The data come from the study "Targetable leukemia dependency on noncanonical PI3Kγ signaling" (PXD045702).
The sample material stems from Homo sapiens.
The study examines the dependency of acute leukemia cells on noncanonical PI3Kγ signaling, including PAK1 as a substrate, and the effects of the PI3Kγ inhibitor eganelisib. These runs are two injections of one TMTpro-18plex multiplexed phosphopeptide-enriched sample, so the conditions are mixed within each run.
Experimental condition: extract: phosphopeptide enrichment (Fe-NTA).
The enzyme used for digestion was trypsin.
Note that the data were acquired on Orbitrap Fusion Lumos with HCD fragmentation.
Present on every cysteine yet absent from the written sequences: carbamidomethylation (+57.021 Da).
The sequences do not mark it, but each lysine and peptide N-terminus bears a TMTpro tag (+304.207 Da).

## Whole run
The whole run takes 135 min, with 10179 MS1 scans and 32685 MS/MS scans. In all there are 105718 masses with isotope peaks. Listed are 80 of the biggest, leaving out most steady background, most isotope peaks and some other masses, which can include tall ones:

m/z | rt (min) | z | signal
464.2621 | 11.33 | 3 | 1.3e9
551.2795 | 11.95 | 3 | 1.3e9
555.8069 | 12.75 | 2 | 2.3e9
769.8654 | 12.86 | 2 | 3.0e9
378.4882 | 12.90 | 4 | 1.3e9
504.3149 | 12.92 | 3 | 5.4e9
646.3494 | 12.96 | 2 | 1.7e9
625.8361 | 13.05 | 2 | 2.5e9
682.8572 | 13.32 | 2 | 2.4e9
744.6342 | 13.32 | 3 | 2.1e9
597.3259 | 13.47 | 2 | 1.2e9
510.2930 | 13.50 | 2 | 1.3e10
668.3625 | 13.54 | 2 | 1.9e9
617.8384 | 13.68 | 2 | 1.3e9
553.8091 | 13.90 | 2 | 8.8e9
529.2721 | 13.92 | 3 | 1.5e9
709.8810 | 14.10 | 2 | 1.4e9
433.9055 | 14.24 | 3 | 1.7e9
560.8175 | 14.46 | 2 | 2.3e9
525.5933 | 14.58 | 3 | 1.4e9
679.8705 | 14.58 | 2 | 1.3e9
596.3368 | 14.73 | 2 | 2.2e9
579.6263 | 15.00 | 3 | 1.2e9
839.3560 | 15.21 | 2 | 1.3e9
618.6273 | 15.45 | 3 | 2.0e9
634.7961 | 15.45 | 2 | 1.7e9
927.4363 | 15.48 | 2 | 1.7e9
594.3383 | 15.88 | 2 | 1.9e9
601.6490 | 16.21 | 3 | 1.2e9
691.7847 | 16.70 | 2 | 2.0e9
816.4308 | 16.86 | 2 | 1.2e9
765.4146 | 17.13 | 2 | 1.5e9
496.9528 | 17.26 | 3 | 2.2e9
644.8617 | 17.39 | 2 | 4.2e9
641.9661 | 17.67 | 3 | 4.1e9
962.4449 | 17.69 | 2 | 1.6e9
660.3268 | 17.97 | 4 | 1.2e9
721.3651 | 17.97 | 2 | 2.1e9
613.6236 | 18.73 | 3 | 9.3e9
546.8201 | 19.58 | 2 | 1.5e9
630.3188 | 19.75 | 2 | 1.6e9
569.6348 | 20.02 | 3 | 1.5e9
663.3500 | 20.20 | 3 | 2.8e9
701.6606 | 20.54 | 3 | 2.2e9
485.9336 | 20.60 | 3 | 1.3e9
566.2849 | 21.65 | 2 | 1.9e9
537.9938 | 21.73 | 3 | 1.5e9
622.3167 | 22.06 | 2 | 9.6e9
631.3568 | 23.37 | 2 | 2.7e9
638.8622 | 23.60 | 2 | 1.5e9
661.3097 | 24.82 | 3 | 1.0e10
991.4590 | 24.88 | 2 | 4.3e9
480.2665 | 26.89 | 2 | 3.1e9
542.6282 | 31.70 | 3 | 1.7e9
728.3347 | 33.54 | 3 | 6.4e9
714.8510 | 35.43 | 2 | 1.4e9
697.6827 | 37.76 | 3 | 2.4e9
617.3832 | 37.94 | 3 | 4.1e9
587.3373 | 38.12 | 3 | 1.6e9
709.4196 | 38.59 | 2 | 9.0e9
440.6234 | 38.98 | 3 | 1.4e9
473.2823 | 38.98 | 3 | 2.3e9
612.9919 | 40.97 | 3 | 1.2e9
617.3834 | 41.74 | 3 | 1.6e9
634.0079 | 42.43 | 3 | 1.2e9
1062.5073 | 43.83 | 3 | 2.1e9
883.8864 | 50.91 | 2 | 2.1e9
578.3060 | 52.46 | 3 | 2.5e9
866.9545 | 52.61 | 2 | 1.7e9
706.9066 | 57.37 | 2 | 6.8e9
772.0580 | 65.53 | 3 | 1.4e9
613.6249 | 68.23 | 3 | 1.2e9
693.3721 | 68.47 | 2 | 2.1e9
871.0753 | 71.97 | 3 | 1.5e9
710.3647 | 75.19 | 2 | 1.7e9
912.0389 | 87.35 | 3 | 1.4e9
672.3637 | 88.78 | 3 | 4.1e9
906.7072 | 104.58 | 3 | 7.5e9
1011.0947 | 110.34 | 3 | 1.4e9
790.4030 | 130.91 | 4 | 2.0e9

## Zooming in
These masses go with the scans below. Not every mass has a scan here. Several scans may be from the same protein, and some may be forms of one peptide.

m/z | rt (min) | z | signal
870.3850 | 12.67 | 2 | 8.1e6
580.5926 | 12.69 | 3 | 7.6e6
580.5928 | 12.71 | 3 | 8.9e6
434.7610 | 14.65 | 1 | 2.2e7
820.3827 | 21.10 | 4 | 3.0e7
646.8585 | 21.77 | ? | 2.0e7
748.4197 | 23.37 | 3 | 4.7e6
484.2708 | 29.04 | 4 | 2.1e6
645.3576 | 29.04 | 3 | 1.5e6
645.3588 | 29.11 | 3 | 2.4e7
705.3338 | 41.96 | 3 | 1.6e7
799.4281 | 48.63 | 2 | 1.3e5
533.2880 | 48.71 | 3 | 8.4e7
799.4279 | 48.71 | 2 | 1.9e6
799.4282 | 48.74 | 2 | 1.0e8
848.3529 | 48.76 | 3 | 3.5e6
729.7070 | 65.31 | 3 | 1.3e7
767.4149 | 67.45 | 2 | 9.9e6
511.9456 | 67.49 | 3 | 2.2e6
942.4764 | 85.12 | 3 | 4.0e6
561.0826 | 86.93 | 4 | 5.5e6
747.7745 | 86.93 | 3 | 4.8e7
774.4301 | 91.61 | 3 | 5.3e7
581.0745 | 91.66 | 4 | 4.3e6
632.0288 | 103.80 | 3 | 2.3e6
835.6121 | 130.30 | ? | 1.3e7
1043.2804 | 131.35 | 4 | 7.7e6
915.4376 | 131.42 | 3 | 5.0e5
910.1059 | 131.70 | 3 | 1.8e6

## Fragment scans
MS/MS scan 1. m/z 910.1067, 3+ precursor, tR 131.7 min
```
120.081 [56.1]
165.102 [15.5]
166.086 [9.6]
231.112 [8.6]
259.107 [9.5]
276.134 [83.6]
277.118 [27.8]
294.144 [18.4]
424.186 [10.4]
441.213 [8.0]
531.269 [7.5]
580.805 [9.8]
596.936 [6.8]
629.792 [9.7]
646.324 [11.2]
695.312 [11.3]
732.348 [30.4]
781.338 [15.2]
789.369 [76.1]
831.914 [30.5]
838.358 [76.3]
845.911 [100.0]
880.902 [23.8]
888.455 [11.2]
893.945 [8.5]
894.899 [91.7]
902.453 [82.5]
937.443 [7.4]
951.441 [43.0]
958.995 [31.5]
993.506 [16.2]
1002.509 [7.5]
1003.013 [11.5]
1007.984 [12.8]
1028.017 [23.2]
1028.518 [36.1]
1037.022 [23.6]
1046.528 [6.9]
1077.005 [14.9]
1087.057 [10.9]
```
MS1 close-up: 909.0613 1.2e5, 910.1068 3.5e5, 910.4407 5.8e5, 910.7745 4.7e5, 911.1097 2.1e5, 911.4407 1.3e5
Candidates, best first:
1. TWS(+79.97)RDEVMGDNLLLSSVFQF (low, 55%)
2. T(+79.97)WSRDEVMGDNLLLSSVFQF (low, 40%)
Marked peaks (first sequence):
845.911 → b12-H3PO4²⁺
894.899 → b12²⁺
276.134 → y2-H2O
902.453 → b13-H3PO4²⁺
838.358 → b11²⁺
789.369 → b11-H3PO4²⁺
120.081 → imm F
951.441 → b13²⁺
958.995 → b14-H3PO4²⁺
732.348 → b10-H3PO4²⁺
277.118 → y2-NH3
294.144 → y2
781.338 → b10²⁺
1007.984 → b14²⁺
1003.013 → b15-H3PO4²⁺ iso1
695.312 → b8²⁺
646.324 → b8-H3PO4²⁺
424.186 → y3-NH3
580.805 → b7-H3PO4²⁺
629.792 → b7²⁺
166.086 → y1
441.213 → y3
1002.509 → b15-H3PO4²⁺
531.269 → b6-H3PO4²⁺

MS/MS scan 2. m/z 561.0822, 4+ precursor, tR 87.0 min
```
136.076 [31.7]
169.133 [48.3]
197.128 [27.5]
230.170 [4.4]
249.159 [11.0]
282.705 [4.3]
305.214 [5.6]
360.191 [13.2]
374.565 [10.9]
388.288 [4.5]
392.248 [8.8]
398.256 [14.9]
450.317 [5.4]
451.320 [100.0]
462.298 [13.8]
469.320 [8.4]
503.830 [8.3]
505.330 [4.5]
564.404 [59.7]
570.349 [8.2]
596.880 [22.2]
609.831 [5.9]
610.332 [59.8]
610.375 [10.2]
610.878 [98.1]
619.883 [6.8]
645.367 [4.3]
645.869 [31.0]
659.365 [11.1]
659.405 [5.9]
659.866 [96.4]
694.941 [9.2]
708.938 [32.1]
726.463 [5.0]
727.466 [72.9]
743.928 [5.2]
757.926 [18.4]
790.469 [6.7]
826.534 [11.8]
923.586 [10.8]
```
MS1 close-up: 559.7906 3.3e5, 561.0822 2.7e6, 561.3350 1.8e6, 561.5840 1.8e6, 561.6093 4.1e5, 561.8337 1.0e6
Candidates, best first:
1. SIKS(+79.97)DVPVYLK (very high, 99%)
Marked peaks:
451.320 → y1
610.878 → b6-H3PO4²⁺
659.866 → b6²⁺
727.466 → y3
610.332 → b5²⁺
564.404 → y2
169.133 → int(VP-CO)
708.938 → b8-H3PO4²⁺
136.076 → imm Y
197.128 → int(VP)
757.926 → b8²⁺
462.298 → y5²⁺
360.191 → int(PVY)
826.534 → y4
923.586 → y5
392.248 → b1
469.320 → b3²⁺
503.830 → b4-H3PO4²⁺
790.469 → b9-H3PO4²⁺
659.405 → b7-H3PO4²⁺
305.214 → cleaved tag
505.330 → b2
282.705 → y2²⁺

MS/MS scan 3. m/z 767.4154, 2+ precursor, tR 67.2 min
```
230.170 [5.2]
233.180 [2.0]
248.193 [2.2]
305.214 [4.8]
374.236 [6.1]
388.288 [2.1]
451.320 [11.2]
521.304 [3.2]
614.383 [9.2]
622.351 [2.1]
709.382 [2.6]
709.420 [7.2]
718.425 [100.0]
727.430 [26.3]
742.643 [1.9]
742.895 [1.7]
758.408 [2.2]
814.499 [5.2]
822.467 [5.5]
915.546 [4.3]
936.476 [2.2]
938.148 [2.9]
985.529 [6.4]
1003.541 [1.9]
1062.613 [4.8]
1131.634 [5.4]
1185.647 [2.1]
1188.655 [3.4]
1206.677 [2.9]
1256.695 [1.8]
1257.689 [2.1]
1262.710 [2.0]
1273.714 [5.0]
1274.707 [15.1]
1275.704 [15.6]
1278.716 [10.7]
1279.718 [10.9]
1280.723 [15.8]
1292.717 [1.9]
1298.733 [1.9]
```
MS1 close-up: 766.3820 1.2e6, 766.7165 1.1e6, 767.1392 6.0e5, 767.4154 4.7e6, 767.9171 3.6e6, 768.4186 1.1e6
Candidates, best first:
1. S(+79.97)FTSLYK (very high, 99%)
Marked peaks:
718.425 → prec-H3PO4²⁺
451.320 → y1
614.383 → y2
985.529 → b6-H3PO4
822.467 → b5-H3PO4
814.499 → y4
305.214 → cleaved tag
1062.613 → y6
915.546 → y5
521.304 → b2-H3PO4
709.382 → b4-H3PO4
758.408 → prec-H2O²⁺
622.351 → b3-H3PO4

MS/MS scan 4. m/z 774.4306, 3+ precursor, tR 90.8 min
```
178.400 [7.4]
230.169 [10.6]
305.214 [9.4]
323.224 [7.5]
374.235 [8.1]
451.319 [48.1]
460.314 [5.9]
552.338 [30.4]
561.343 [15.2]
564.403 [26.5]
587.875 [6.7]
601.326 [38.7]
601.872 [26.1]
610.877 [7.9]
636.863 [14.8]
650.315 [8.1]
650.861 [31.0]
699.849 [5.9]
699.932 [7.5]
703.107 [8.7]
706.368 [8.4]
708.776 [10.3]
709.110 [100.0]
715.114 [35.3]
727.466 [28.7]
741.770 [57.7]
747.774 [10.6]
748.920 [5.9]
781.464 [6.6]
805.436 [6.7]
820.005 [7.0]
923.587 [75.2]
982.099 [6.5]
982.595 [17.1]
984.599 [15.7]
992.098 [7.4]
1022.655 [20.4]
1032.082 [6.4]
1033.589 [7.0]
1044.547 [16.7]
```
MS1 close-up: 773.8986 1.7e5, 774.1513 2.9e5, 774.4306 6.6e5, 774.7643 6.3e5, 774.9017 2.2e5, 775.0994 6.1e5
Compared with scan 2, the neutral mass is about 79.97 Da heavier. Recurring here: that scan's y1, y2, y3 and y5. Moved by the same mass, divided by the ion's charge: that scan's b5²⁺ to 650.315, b6²⁺ to 699.849.
Candidates, best first:
1. S(+79.97)IKS(+79.97)DVPVYLK (very high, 99%)
Marked peaks:
923.587 → y5
741.770 → prec-H3PO4³⁺
451.319 → y1
601.326 → b5-H3PO4²⁺
650.861 → b6-H3PO4²⁺
727.466 → y3
564.403 → y2
1022.655 → y6
305.214 → cleaved tag
650.315 → b5²⁺
820.005 → y9-H3PO4²⁺
460.314 → b3-H3PO4²⁺
699.849 → b6²⁺
748.920 → b8-H3PO4²⁺

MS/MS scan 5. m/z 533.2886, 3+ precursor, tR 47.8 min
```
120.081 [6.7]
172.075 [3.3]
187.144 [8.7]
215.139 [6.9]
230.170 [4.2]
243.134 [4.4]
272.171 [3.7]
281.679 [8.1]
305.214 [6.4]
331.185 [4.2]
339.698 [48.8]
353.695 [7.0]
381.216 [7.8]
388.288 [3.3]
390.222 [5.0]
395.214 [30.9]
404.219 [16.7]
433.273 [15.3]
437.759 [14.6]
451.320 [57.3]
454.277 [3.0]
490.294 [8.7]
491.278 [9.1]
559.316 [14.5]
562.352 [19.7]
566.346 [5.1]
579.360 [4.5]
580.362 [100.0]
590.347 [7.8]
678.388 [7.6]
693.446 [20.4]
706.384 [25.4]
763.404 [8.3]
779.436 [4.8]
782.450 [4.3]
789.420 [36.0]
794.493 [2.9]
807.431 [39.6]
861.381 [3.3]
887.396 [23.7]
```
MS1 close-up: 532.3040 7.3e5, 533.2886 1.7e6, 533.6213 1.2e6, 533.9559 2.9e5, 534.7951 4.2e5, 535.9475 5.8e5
Candidates, best first:
1. QGS(+79.97)FTIEK (very high, 99%)
Marked peaks:
580.362 → y2
451.320 → y1
807.431 → b5-H3PO4
706.384 → b4-H3PO4
887.396 → b5-H2O
693.446 → y3
562.352 → y2-H2O
433.273 → b1
559.316 → b3-H3PO4
187.144 → int(TI-CO)
490.294 → b2
281.679 → y2-H2O²⁺
215.139 → int(TI)
120.081 → imm F
305.214 → cleaved tag
243.134 → int(IE)
794.493 → y4

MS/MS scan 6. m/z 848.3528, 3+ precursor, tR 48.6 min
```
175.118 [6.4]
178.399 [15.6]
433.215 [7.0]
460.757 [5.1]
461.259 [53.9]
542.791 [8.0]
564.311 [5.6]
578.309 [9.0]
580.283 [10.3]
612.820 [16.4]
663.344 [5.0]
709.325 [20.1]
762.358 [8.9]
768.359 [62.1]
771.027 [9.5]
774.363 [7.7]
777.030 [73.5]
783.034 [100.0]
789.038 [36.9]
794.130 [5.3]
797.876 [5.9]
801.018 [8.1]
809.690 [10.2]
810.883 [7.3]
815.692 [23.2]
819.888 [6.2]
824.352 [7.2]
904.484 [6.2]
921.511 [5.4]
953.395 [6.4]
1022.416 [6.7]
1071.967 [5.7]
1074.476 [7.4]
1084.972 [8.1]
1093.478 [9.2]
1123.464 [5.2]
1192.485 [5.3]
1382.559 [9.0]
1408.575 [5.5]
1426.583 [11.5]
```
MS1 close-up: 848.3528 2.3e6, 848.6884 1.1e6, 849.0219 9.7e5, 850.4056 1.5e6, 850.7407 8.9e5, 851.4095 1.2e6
Candidates, best first:
1. RFPTDYAS(+79.97)TS(+79.97)EDEFGSNR (high, 95%)
Marked peaks:
461.259 → b5²⁺
815.692 → prec-H3PO4³⁺
709.325 → y6
612.820 → b8-H3PO4²⁺
580.283 → y5
578.309 → b7²⁺
542.791 → b6²⁺
824.352 → y7
433.215 → y4
1022.416 → y9-H3PO4
175.118 → y1
953.395 → y8
904.484 → b5-NH3
921.511 → b5
1123.464 → y10-H3PO4
663.344 → b9-H3PO4²⁺

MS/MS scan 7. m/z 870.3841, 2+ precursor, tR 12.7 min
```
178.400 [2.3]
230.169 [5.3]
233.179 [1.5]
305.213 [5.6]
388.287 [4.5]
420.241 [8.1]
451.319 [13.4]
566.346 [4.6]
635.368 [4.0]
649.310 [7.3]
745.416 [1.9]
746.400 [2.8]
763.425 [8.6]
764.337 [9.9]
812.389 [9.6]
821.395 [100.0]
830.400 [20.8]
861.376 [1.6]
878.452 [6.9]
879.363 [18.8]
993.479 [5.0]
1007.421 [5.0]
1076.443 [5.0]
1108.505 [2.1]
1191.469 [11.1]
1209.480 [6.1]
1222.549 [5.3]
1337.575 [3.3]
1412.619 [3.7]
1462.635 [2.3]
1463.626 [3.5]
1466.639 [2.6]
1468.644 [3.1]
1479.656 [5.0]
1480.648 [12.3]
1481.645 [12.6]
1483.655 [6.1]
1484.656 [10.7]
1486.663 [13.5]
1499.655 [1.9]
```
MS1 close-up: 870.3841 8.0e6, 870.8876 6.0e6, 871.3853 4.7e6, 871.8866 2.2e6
Candidates, best first:
1. DNDDDQS(+79.97)DK (very high, 99%)
Marked peaks:
821.395 → prec-H3PO4²⁺
879.363 → b5
451.319 → y1
1191.469 → b8-H3PO4
764.337 → b4
763.425 → y4-H3PO4
420.241 → b1
649.310 → b3
878.452 → y5-H3PO4
305.213 → cleaved tag
1222.549 → y8-H3PO4
993.479 → y6-H3PO4
1007.421 → b6
1076.443 → b7-H3PO4
566.346 → y2
635.368 → y3-H3PO4
1108.505 → y7-H3PO4
861.376 → prec-H2O²⁺

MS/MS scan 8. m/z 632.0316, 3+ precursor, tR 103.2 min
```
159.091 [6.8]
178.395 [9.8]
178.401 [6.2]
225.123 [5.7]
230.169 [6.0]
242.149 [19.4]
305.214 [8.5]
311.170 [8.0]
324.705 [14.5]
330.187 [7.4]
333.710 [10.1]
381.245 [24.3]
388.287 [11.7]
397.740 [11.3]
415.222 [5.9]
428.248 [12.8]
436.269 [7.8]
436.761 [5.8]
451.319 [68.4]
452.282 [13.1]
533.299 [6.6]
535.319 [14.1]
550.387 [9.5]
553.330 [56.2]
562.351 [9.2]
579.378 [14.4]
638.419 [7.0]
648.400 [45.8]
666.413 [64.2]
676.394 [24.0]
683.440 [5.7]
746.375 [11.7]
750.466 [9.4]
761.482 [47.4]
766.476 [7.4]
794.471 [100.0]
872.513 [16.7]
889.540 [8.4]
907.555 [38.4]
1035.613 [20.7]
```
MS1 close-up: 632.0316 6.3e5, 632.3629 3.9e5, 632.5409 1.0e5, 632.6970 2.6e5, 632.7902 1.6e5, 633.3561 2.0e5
Candidates, best first:
1. FTIQLQLS(+79.97)QK (high, 90%)
Marked peaks:
794.471 → b4
451.319 → y1
666.413 → b3
553.330 → b2
761.482 → y4-H3PO4
648.400 → b3-H2O
907.555 → b5
381.245 → y4-H3PO4²⁺
1035.613 → b6
242.149 → int(IQ)
324.705 → y3-H3PO4²⁺
579.378 → y2
535.319 → b2-H2O
452.282 → b1
746.375 → y3
562.351 → y2-NH3
305.214 → cleaved tag
889.540 → b5-H2O
766.476 → a4
638.419 → a3

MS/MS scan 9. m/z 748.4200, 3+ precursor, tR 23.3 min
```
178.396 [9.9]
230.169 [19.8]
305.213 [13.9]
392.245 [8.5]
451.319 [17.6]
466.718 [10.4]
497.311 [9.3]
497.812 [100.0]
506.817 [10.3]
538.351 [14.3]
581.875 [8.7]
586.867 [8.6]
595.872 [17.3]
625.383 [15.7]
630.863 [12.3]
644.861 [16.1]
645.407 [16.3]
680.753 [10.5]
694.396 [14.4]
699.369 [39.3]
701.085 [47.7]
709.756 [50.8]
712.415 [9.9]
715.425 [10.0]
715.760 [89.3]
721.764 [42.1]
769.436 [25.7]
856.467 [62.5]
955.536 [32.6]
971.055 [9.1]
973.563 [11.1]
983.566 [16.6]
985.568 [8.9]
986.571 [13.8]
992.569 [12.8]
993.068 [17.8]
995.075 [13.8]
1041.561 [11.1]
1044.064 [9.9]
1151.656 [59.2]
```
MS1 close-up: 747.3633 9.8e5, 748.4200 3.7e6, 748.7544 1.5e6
Candidates, best first:
1. SKTS(+79.97)PVVSGSSSK (high, 90%)
2. SKT(+79.97)SPVVSGSSSK (very low, 5%)
Marked peaks (first sequence):
497.812 → b4-H3PO4²⁺
715.760 → prec-H3PO4³⁺
856.467 → y6
1151.656 → y9
955.536 → y7
769.436 → y5
451.319 → y1
595.872 → b6-H3PO4²⁺
645.407 → b7-H3PO4²⁺
644.861 → b6²⁺
625.383 → y3
694.396 → b7²⁺
538.351 → y2
305.213 → cleaved tag
712.415 → y4
392.245 → b1

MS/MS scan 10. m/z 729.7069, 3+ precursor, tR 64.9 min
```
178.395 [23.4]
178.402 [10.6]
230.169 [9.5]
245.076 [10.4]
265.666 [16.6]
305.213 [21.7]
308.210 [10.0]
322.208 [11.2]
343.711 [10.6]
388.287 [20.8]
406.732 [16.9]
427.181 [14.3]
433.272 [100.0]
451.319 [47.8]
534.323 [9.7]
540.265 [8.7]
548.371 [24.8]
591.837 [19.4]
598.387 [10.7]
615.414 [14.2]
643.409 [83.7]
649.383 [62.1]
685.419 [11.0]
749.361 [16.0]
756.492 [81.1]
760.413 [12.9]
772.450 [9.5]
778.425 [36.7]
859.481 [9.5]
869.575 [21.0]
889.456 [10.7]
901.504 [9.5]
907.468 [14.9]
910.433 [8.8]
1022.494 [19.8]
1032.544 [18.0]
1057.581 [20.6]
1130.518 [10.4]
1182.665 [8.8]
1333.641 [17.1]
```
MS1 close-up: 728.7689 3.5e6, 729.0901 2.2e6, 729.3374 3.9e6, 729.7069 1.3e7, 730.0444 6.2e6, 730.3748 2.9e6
Candidates, best first:
1. LQS(+79.97)AGSAMPTSSSFK (high, 95%)
Marked peaks:
451.319 → y1
305.213 → cleaved tag
1057.581 → y7
1032.544 → b8-H3PO4
685.419 → y3
598.387 → y2
1130.518 → b8
901.504 → b7-H3PO4
772.450 → y4
859.481 → y5
910.433 → b6-H2O

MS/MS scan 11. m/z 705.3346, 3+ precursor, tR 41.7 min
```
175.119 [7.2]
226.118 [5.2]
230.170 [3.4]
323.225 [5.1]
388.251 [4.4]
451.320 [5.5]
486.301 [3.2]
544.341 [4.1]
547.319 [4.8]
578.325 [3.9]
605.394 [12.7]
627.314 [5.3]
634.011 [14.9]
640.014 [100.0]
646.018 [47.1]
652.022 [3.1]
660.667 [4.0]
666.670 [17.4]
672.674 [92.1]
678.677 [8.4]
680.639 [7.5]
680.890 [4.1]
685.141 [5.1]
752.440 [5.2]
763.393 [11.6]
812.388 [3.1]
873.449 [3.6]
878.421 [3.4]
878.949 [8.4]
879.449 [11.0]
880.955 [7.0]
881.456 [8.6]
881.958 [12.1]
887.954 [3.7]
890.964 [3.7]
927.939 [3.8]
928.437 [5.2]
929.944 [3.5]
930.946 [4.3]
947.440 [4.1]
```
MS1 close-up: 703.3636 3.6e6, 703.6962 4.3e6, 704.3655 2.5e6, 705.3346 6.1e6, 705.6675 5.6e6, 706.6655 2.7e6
Candidates, best first:
1. LGS(+79.97)LSARS(+79.97)DSEATISR (moderate, 70%)
2. LGSLS(+79.97)ARS(+79.97)DSEATISR (very low, 15%)
Marked peaks (first sequence):
672.674 → prec-H3PO4³⁺
763.393 → y7
175.119 → y1
627.314 → b9-H3PO4²⁺
547.319 → y5
947.440 → y9-H3PO4
544.341 → b3-H3PO4
878.421 → y8
486.301 → b7-H3PO4²⁺

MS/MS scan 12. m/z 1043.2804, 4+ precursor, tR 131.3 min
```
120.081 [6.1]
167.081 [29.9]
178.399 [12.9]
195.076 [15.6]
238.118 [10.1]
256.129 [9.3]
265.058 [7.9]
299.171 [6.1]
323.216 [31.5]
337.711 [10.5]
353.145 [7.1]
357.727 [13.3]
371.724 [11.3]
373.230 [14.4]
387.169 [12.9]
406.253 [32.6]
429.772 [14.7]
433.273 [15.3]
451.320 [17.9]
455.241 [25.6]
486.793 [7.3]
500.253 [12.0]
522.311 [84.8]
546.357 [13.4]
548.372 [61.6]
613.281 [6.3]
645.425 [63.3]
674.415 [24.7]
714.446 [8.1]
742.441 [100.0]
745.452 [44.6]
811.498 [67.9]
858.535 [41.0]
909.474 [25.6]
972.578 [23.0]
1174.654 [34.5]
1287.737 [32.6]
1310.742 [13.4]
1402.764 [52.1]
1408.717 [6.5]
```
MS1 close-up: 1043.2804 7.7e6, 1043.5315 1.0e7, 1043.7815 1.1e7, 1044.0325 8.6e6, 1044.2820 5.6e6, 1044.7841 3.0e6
Candidates, best first:
1. QLQAINAMIDPDGTLEALNNMGFPSAMLPS(+79.97)PPK (high, 90%)
Marked peaks:
811.498 → y5-H3PO4
645.425 → y3
548.372 → y2
1402.764 → b10
745.452 → b4
858.535 → b5
1174.654 → b8
406.253 → y5-H3PO4²⁺
1287.737 → b9
323.216 → y3²⁺
455.241 → y5²⁺
909.474 → y5
674.415 → b3
972.578 → b6
451.320 → y1
433.273 → b1
1310.742 → y10-H3PO4
546.357 → b2
357.727 → y4-H3PO4²⁺
387.169 → int(PSAM)
500.253 → int(PSAML)
238.118 → int(PSA-H2O)
256.129 → int(PSA)
714.446 → y4-H3PO4
265.058 → int(PS(+79.97))
1408.717 → y10
613.281 → int(PDGTLE)
299.171 → int(AIN)
120.081 → imm F

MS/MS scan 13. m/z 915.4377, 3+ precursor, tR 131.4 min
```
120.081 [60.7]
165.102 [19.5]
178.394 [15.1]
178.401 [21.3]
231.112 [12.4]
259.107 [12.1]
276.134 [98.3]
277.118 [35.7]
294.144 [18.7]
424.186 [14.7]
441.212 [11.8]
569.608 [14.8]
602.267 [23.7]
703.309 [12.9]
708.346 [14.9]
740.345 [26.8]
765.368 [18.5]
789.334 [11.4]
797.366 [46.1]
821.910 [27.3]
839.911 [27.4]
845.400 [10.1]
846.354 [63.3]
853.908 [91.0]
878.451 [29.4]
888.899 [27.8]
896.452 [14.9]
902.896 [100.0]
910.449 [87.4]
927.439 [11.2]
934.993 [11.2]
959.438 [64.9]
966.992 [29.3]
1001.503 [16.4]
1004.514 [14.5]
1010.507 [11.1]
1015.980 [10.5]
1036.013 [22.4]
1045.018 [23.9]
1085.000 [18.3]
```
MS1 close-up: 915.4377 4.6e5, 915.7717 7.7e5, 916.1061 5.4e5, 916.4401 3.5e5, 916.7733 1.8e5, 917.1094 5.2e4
Candidates, best first:
1. TWS(+79.97)RDEVM(+15.99)GDNLLLSSVFQF (low, 55%)
2. T(+79.97)WSRDEVM(+15.99)GDNLLLSSVFQF (very low, 35%)
Marked peaks (first sequence):
902.896 → b12²⁺
276.134 → y2-H2O
853.908 → b12-H3PO4²⁺
910.449 → b13-H3PO4²⁺
959.438 → b13²⁺
846.354 → b11²⁺
120.081 → imm F
797.366 → b11-H3PO4²⁺
277.118 → y2-NH3
966.992 → b14-H3PO4²⁺
740.345 → b10-H3PO4²⁺
294.144 → y2
424.186 → y3-NH3
703.309 → b8²⁺
441.212 → y3
789.334 → b10²⁺
1010.507 → b15-H3PO4²⁺
1015.980 → b14²⁺

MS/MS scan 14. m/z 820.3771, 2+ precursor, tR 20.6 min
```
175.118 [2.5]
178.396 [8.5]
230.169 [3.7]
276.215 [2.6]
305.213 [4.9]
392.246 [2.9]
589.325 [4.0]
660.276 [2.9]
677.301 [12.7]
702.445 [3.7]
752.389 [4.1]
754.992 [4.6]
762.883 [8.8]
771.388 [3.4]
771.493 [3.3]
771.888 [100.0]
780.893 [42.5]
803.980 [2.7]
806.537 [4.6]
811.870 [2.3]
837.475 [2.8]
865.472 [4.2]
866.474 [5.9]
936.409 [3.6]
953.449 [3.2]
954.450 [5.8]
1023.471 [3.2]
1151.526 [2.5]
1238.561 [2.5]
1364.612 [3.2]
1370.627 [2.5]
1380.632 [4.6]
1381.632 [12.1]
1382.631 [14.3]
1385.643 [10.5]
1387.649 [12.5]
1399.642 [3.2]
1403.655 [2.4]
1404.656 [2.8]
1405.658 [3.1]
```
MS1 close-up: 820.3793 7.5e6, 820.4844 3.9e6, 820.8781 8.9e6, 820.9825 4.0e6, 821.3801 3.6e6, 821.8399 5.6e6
Candidates, best first:
1. SQS(+79.97)YIPTSGCR (moderate, 75%)
2. S(+79.97)QSYIPTSGCR (very low, 10%)
Marked peaks (first sequence):
677.301 → y6
305.213 → cleaved tag
865.472 → b5-H3PO4
752.389 → b4-H3PO4
589.325 → b3-H3PO4
936.409 → y8-NH3
771.388 → prec-H3PO4²⁺
953.449 → y8
392.246 → b1
660.276 → y6-NH3
175.118 → y1
811.870 → prec-NH3²⁺

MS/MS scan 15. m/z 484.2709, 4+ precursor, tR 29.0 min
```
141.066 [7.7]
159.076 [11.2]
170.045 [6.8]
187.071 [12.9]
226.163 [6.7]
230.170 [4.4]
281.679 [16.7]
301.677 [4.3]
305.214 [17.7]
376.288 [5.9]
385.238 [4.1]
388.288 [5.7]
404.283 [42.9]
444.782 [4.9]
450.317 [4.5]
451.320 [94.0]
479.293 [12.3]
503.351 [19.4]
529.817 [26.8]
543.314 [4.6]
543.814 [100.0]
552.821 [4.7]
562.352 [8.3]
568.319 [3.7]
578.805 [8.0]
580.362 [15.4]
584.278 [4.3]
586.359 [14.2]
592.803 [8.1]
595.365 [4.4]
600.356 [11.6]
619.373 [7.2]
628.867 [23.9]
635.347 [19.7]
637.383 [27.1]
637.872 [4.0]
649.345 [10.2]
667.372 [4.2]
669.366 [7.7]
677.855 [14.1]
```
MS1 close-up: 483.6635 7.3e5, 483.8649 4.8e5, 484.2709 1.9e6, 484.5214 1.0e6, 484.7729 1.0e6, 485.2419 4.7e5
Candidates, best first:
1. VVTQRS(+79.97)EIGEK (very high, 98%)
Marked peaks:
543.814 → b7-H3PO4²⁺
451.320 → y1
404.283 → b1
637.383 → y3
628.867 → b9-H3PO4²⁺
503.351 → b2
305.214 → cleaved tag
281.679 → y2-H2O²⁺
580.362 → y2
677.855 → b9²⁺
187.071 → int(GE)
479.293 → b6-H3PO4²⁺
600.356 → b8-H3PO4²⁺
159.076 → int(GE-CO)
649.345 → b8²⁺
562.352 → y2-H2O
592.803 → b7²⁺
619.373 → y3-H2O
226.163 → y1²⁺
376.288 → a1
444.782 → b5²⁺
552.821 → y7-H3PO4²⁺
667.372 → y9-H3PO4²⁺

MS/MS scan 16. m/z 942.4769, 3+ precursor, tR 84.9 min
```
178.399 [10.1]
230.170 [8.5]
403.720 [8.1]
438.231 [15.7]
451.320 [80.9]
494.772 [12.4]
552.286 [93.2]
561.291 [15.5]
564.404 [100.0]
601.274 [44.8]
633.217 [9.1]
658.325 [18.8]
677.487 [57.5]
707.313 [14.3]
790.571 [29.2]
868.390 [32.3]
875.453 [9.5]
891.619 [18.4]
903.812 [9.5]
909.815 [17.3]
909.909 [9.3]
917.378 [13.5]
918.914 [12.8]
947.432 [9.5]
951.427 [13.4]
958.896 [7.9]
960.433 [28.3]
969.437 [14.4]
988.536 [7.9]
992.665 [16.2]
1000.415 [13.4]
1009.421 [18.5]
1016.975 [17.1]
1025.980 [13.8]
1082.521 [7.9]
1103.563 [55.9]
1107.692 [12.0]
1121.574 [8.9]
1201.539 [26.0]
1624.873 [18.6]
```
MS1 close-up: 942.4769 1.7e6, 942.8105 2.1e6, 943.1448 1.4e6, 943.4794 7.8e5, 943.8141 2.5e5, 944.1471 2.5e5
Candidates, best first:
1. ERSES(+79.97)LDPDSSMDTTLILK (high, 95%)
Marked peaks:
564.404 → y2
552.286 → b7-H3PO4²⁺
451.320 → y1
677.487 → y3
1103.563 → b7-H3PO4
601.274 → b7²⁺
868.390 → b13-H3PO4²⁺
790.571 → y4
1201.539 → b7
658.325 → b9-H3PO4²⁺
1624.873 → y12
1009.421 → b15-H2O²⁺
891.619 → y5
909.815 → prec-H3PO4³⁺
992.665 → y6
438.231 → b5-H3PO4²⁺
969.437 → b15-H3PO4²⁺
707.313 → b9²⁺
1025.980 → b16-H3PO4²⁺
917.378 → b13²⁺
918.914 → b14-H3PO4²⁺
494.772 → b6-H3PO4²⁺
1107.692 → y7
875.453 → b5-H3PO4
633.217 → int(PDSSMD)
403.720 → b4²⁺
1082.521 → b17-H3PO4²⁺
988.536 → b6-H3PO4
958.896 → b14-H2O²⁺

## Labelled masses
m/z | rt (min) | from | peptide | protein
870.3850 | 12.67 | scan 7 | DNDDDQS(+79.97)DK | CEP170
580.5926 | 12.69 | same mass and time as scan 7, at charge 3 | DNDDDQS(+79.97)DK | CEP170
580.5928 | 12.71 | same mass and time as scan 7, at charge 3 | DNDDDQS(+79.97)DK | CEP170
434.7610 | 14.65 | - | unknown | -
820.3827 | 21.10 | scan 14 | SQS(+79.97)YIPTSGCR (site uncertain) | PLEKHA2
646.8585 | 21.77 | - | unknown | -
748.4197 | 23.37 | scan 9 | SKTS(+79.97)PVVSGSSSK (site uncertain) | CEP170
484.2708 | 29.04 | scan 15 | VVTQRS(+79.97)EIGEK | CEP170
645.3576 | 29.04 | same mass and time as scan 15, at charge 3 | VVTQRS(+79.97)EIGEK | CEP170
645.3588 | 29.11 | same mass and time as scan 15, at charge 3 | VVTQRS(+79.97)EIGEK | CEP170
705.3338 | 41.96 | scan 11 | LGS(+79.97)LSARS(+79.97)DSEATISR (site uncertain) | CEP170
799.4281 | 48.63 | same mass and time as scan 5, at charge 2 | QGS(+79.97)FTIEK | CEP170
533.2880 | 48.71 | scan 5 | QGS(+79.97)FTIEK | CEP170
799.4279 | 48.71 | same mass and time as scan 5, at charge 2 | QGS(+79.97)FTIEK | CEP170
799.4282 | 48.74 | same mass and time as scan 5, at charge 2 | QGS(+79.97)FTIEK | CEP170
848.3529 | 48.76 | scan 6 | RFPTDYAS(+79.97)TS(+79.97)EDEFGSNR | CEP170
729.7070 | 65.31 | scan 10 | LQS(+79.97)AGSAMPTSSSFK | CEP170
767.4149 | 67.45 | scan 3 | S(+79.97)FTSLYK | CEP170
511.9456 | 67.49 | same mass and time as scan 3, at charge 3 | S(+79.97)FTSLYK | CEP170
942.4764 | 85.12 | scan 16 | ERSES(+79.97)LDPDSSMDTTLILK | CEP170
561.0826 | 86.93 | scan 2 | SIKS(+79.97)DVPVYLK | CEP170
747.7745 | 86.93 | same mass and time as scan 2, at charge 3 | SIKS(+79.97)DVPVYLK | CEP170
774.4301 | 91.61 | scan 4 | S(+79.97)IKS(+79.97)DVPVYLK | CEP170
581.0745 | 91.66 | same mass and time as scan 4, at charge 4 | S(+79.97)IKS(+79.97)DVPVYLK | CEP170
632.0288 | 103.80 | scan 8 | FTIQLQLS(+79.97)QK | CEP170
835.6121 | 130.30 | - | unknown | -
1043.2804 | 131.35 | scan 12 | QLQAINAMIDPDGTLEALNNMGFPSAMLPS(+79.97)PPK | CEP170 (or a close relative)
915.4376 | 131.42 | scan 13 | TWS(+79.97)RDEVM(+15.99)GDNLLLSSVFQF (site uncertain) | CEP170 (or a close relative)
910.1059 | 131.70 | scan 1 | TWS(+79.97)RDEVMGDNLLLSSVFQF (site uncertain) | CEP170 (or a close relative)

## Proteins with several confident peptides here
- Scans 1, 2, 3, 4, 5, 6, 7, 8, 9, 10, 11, 12, 13, 15 and 16: 13 peptides of Centrosomal protein of 170 kDa (CEP170, Q5SW79). These scans cover residues 115-124, 356-366, 491-499, 662-672, 836-843, 877-895, 958-964, 1076-1088, 1158-1173, 1232-1249, 1268-1282, 1405-1424 and 1486-1518 of its 1584 residues. 2 of the peptides could also come from a close relative.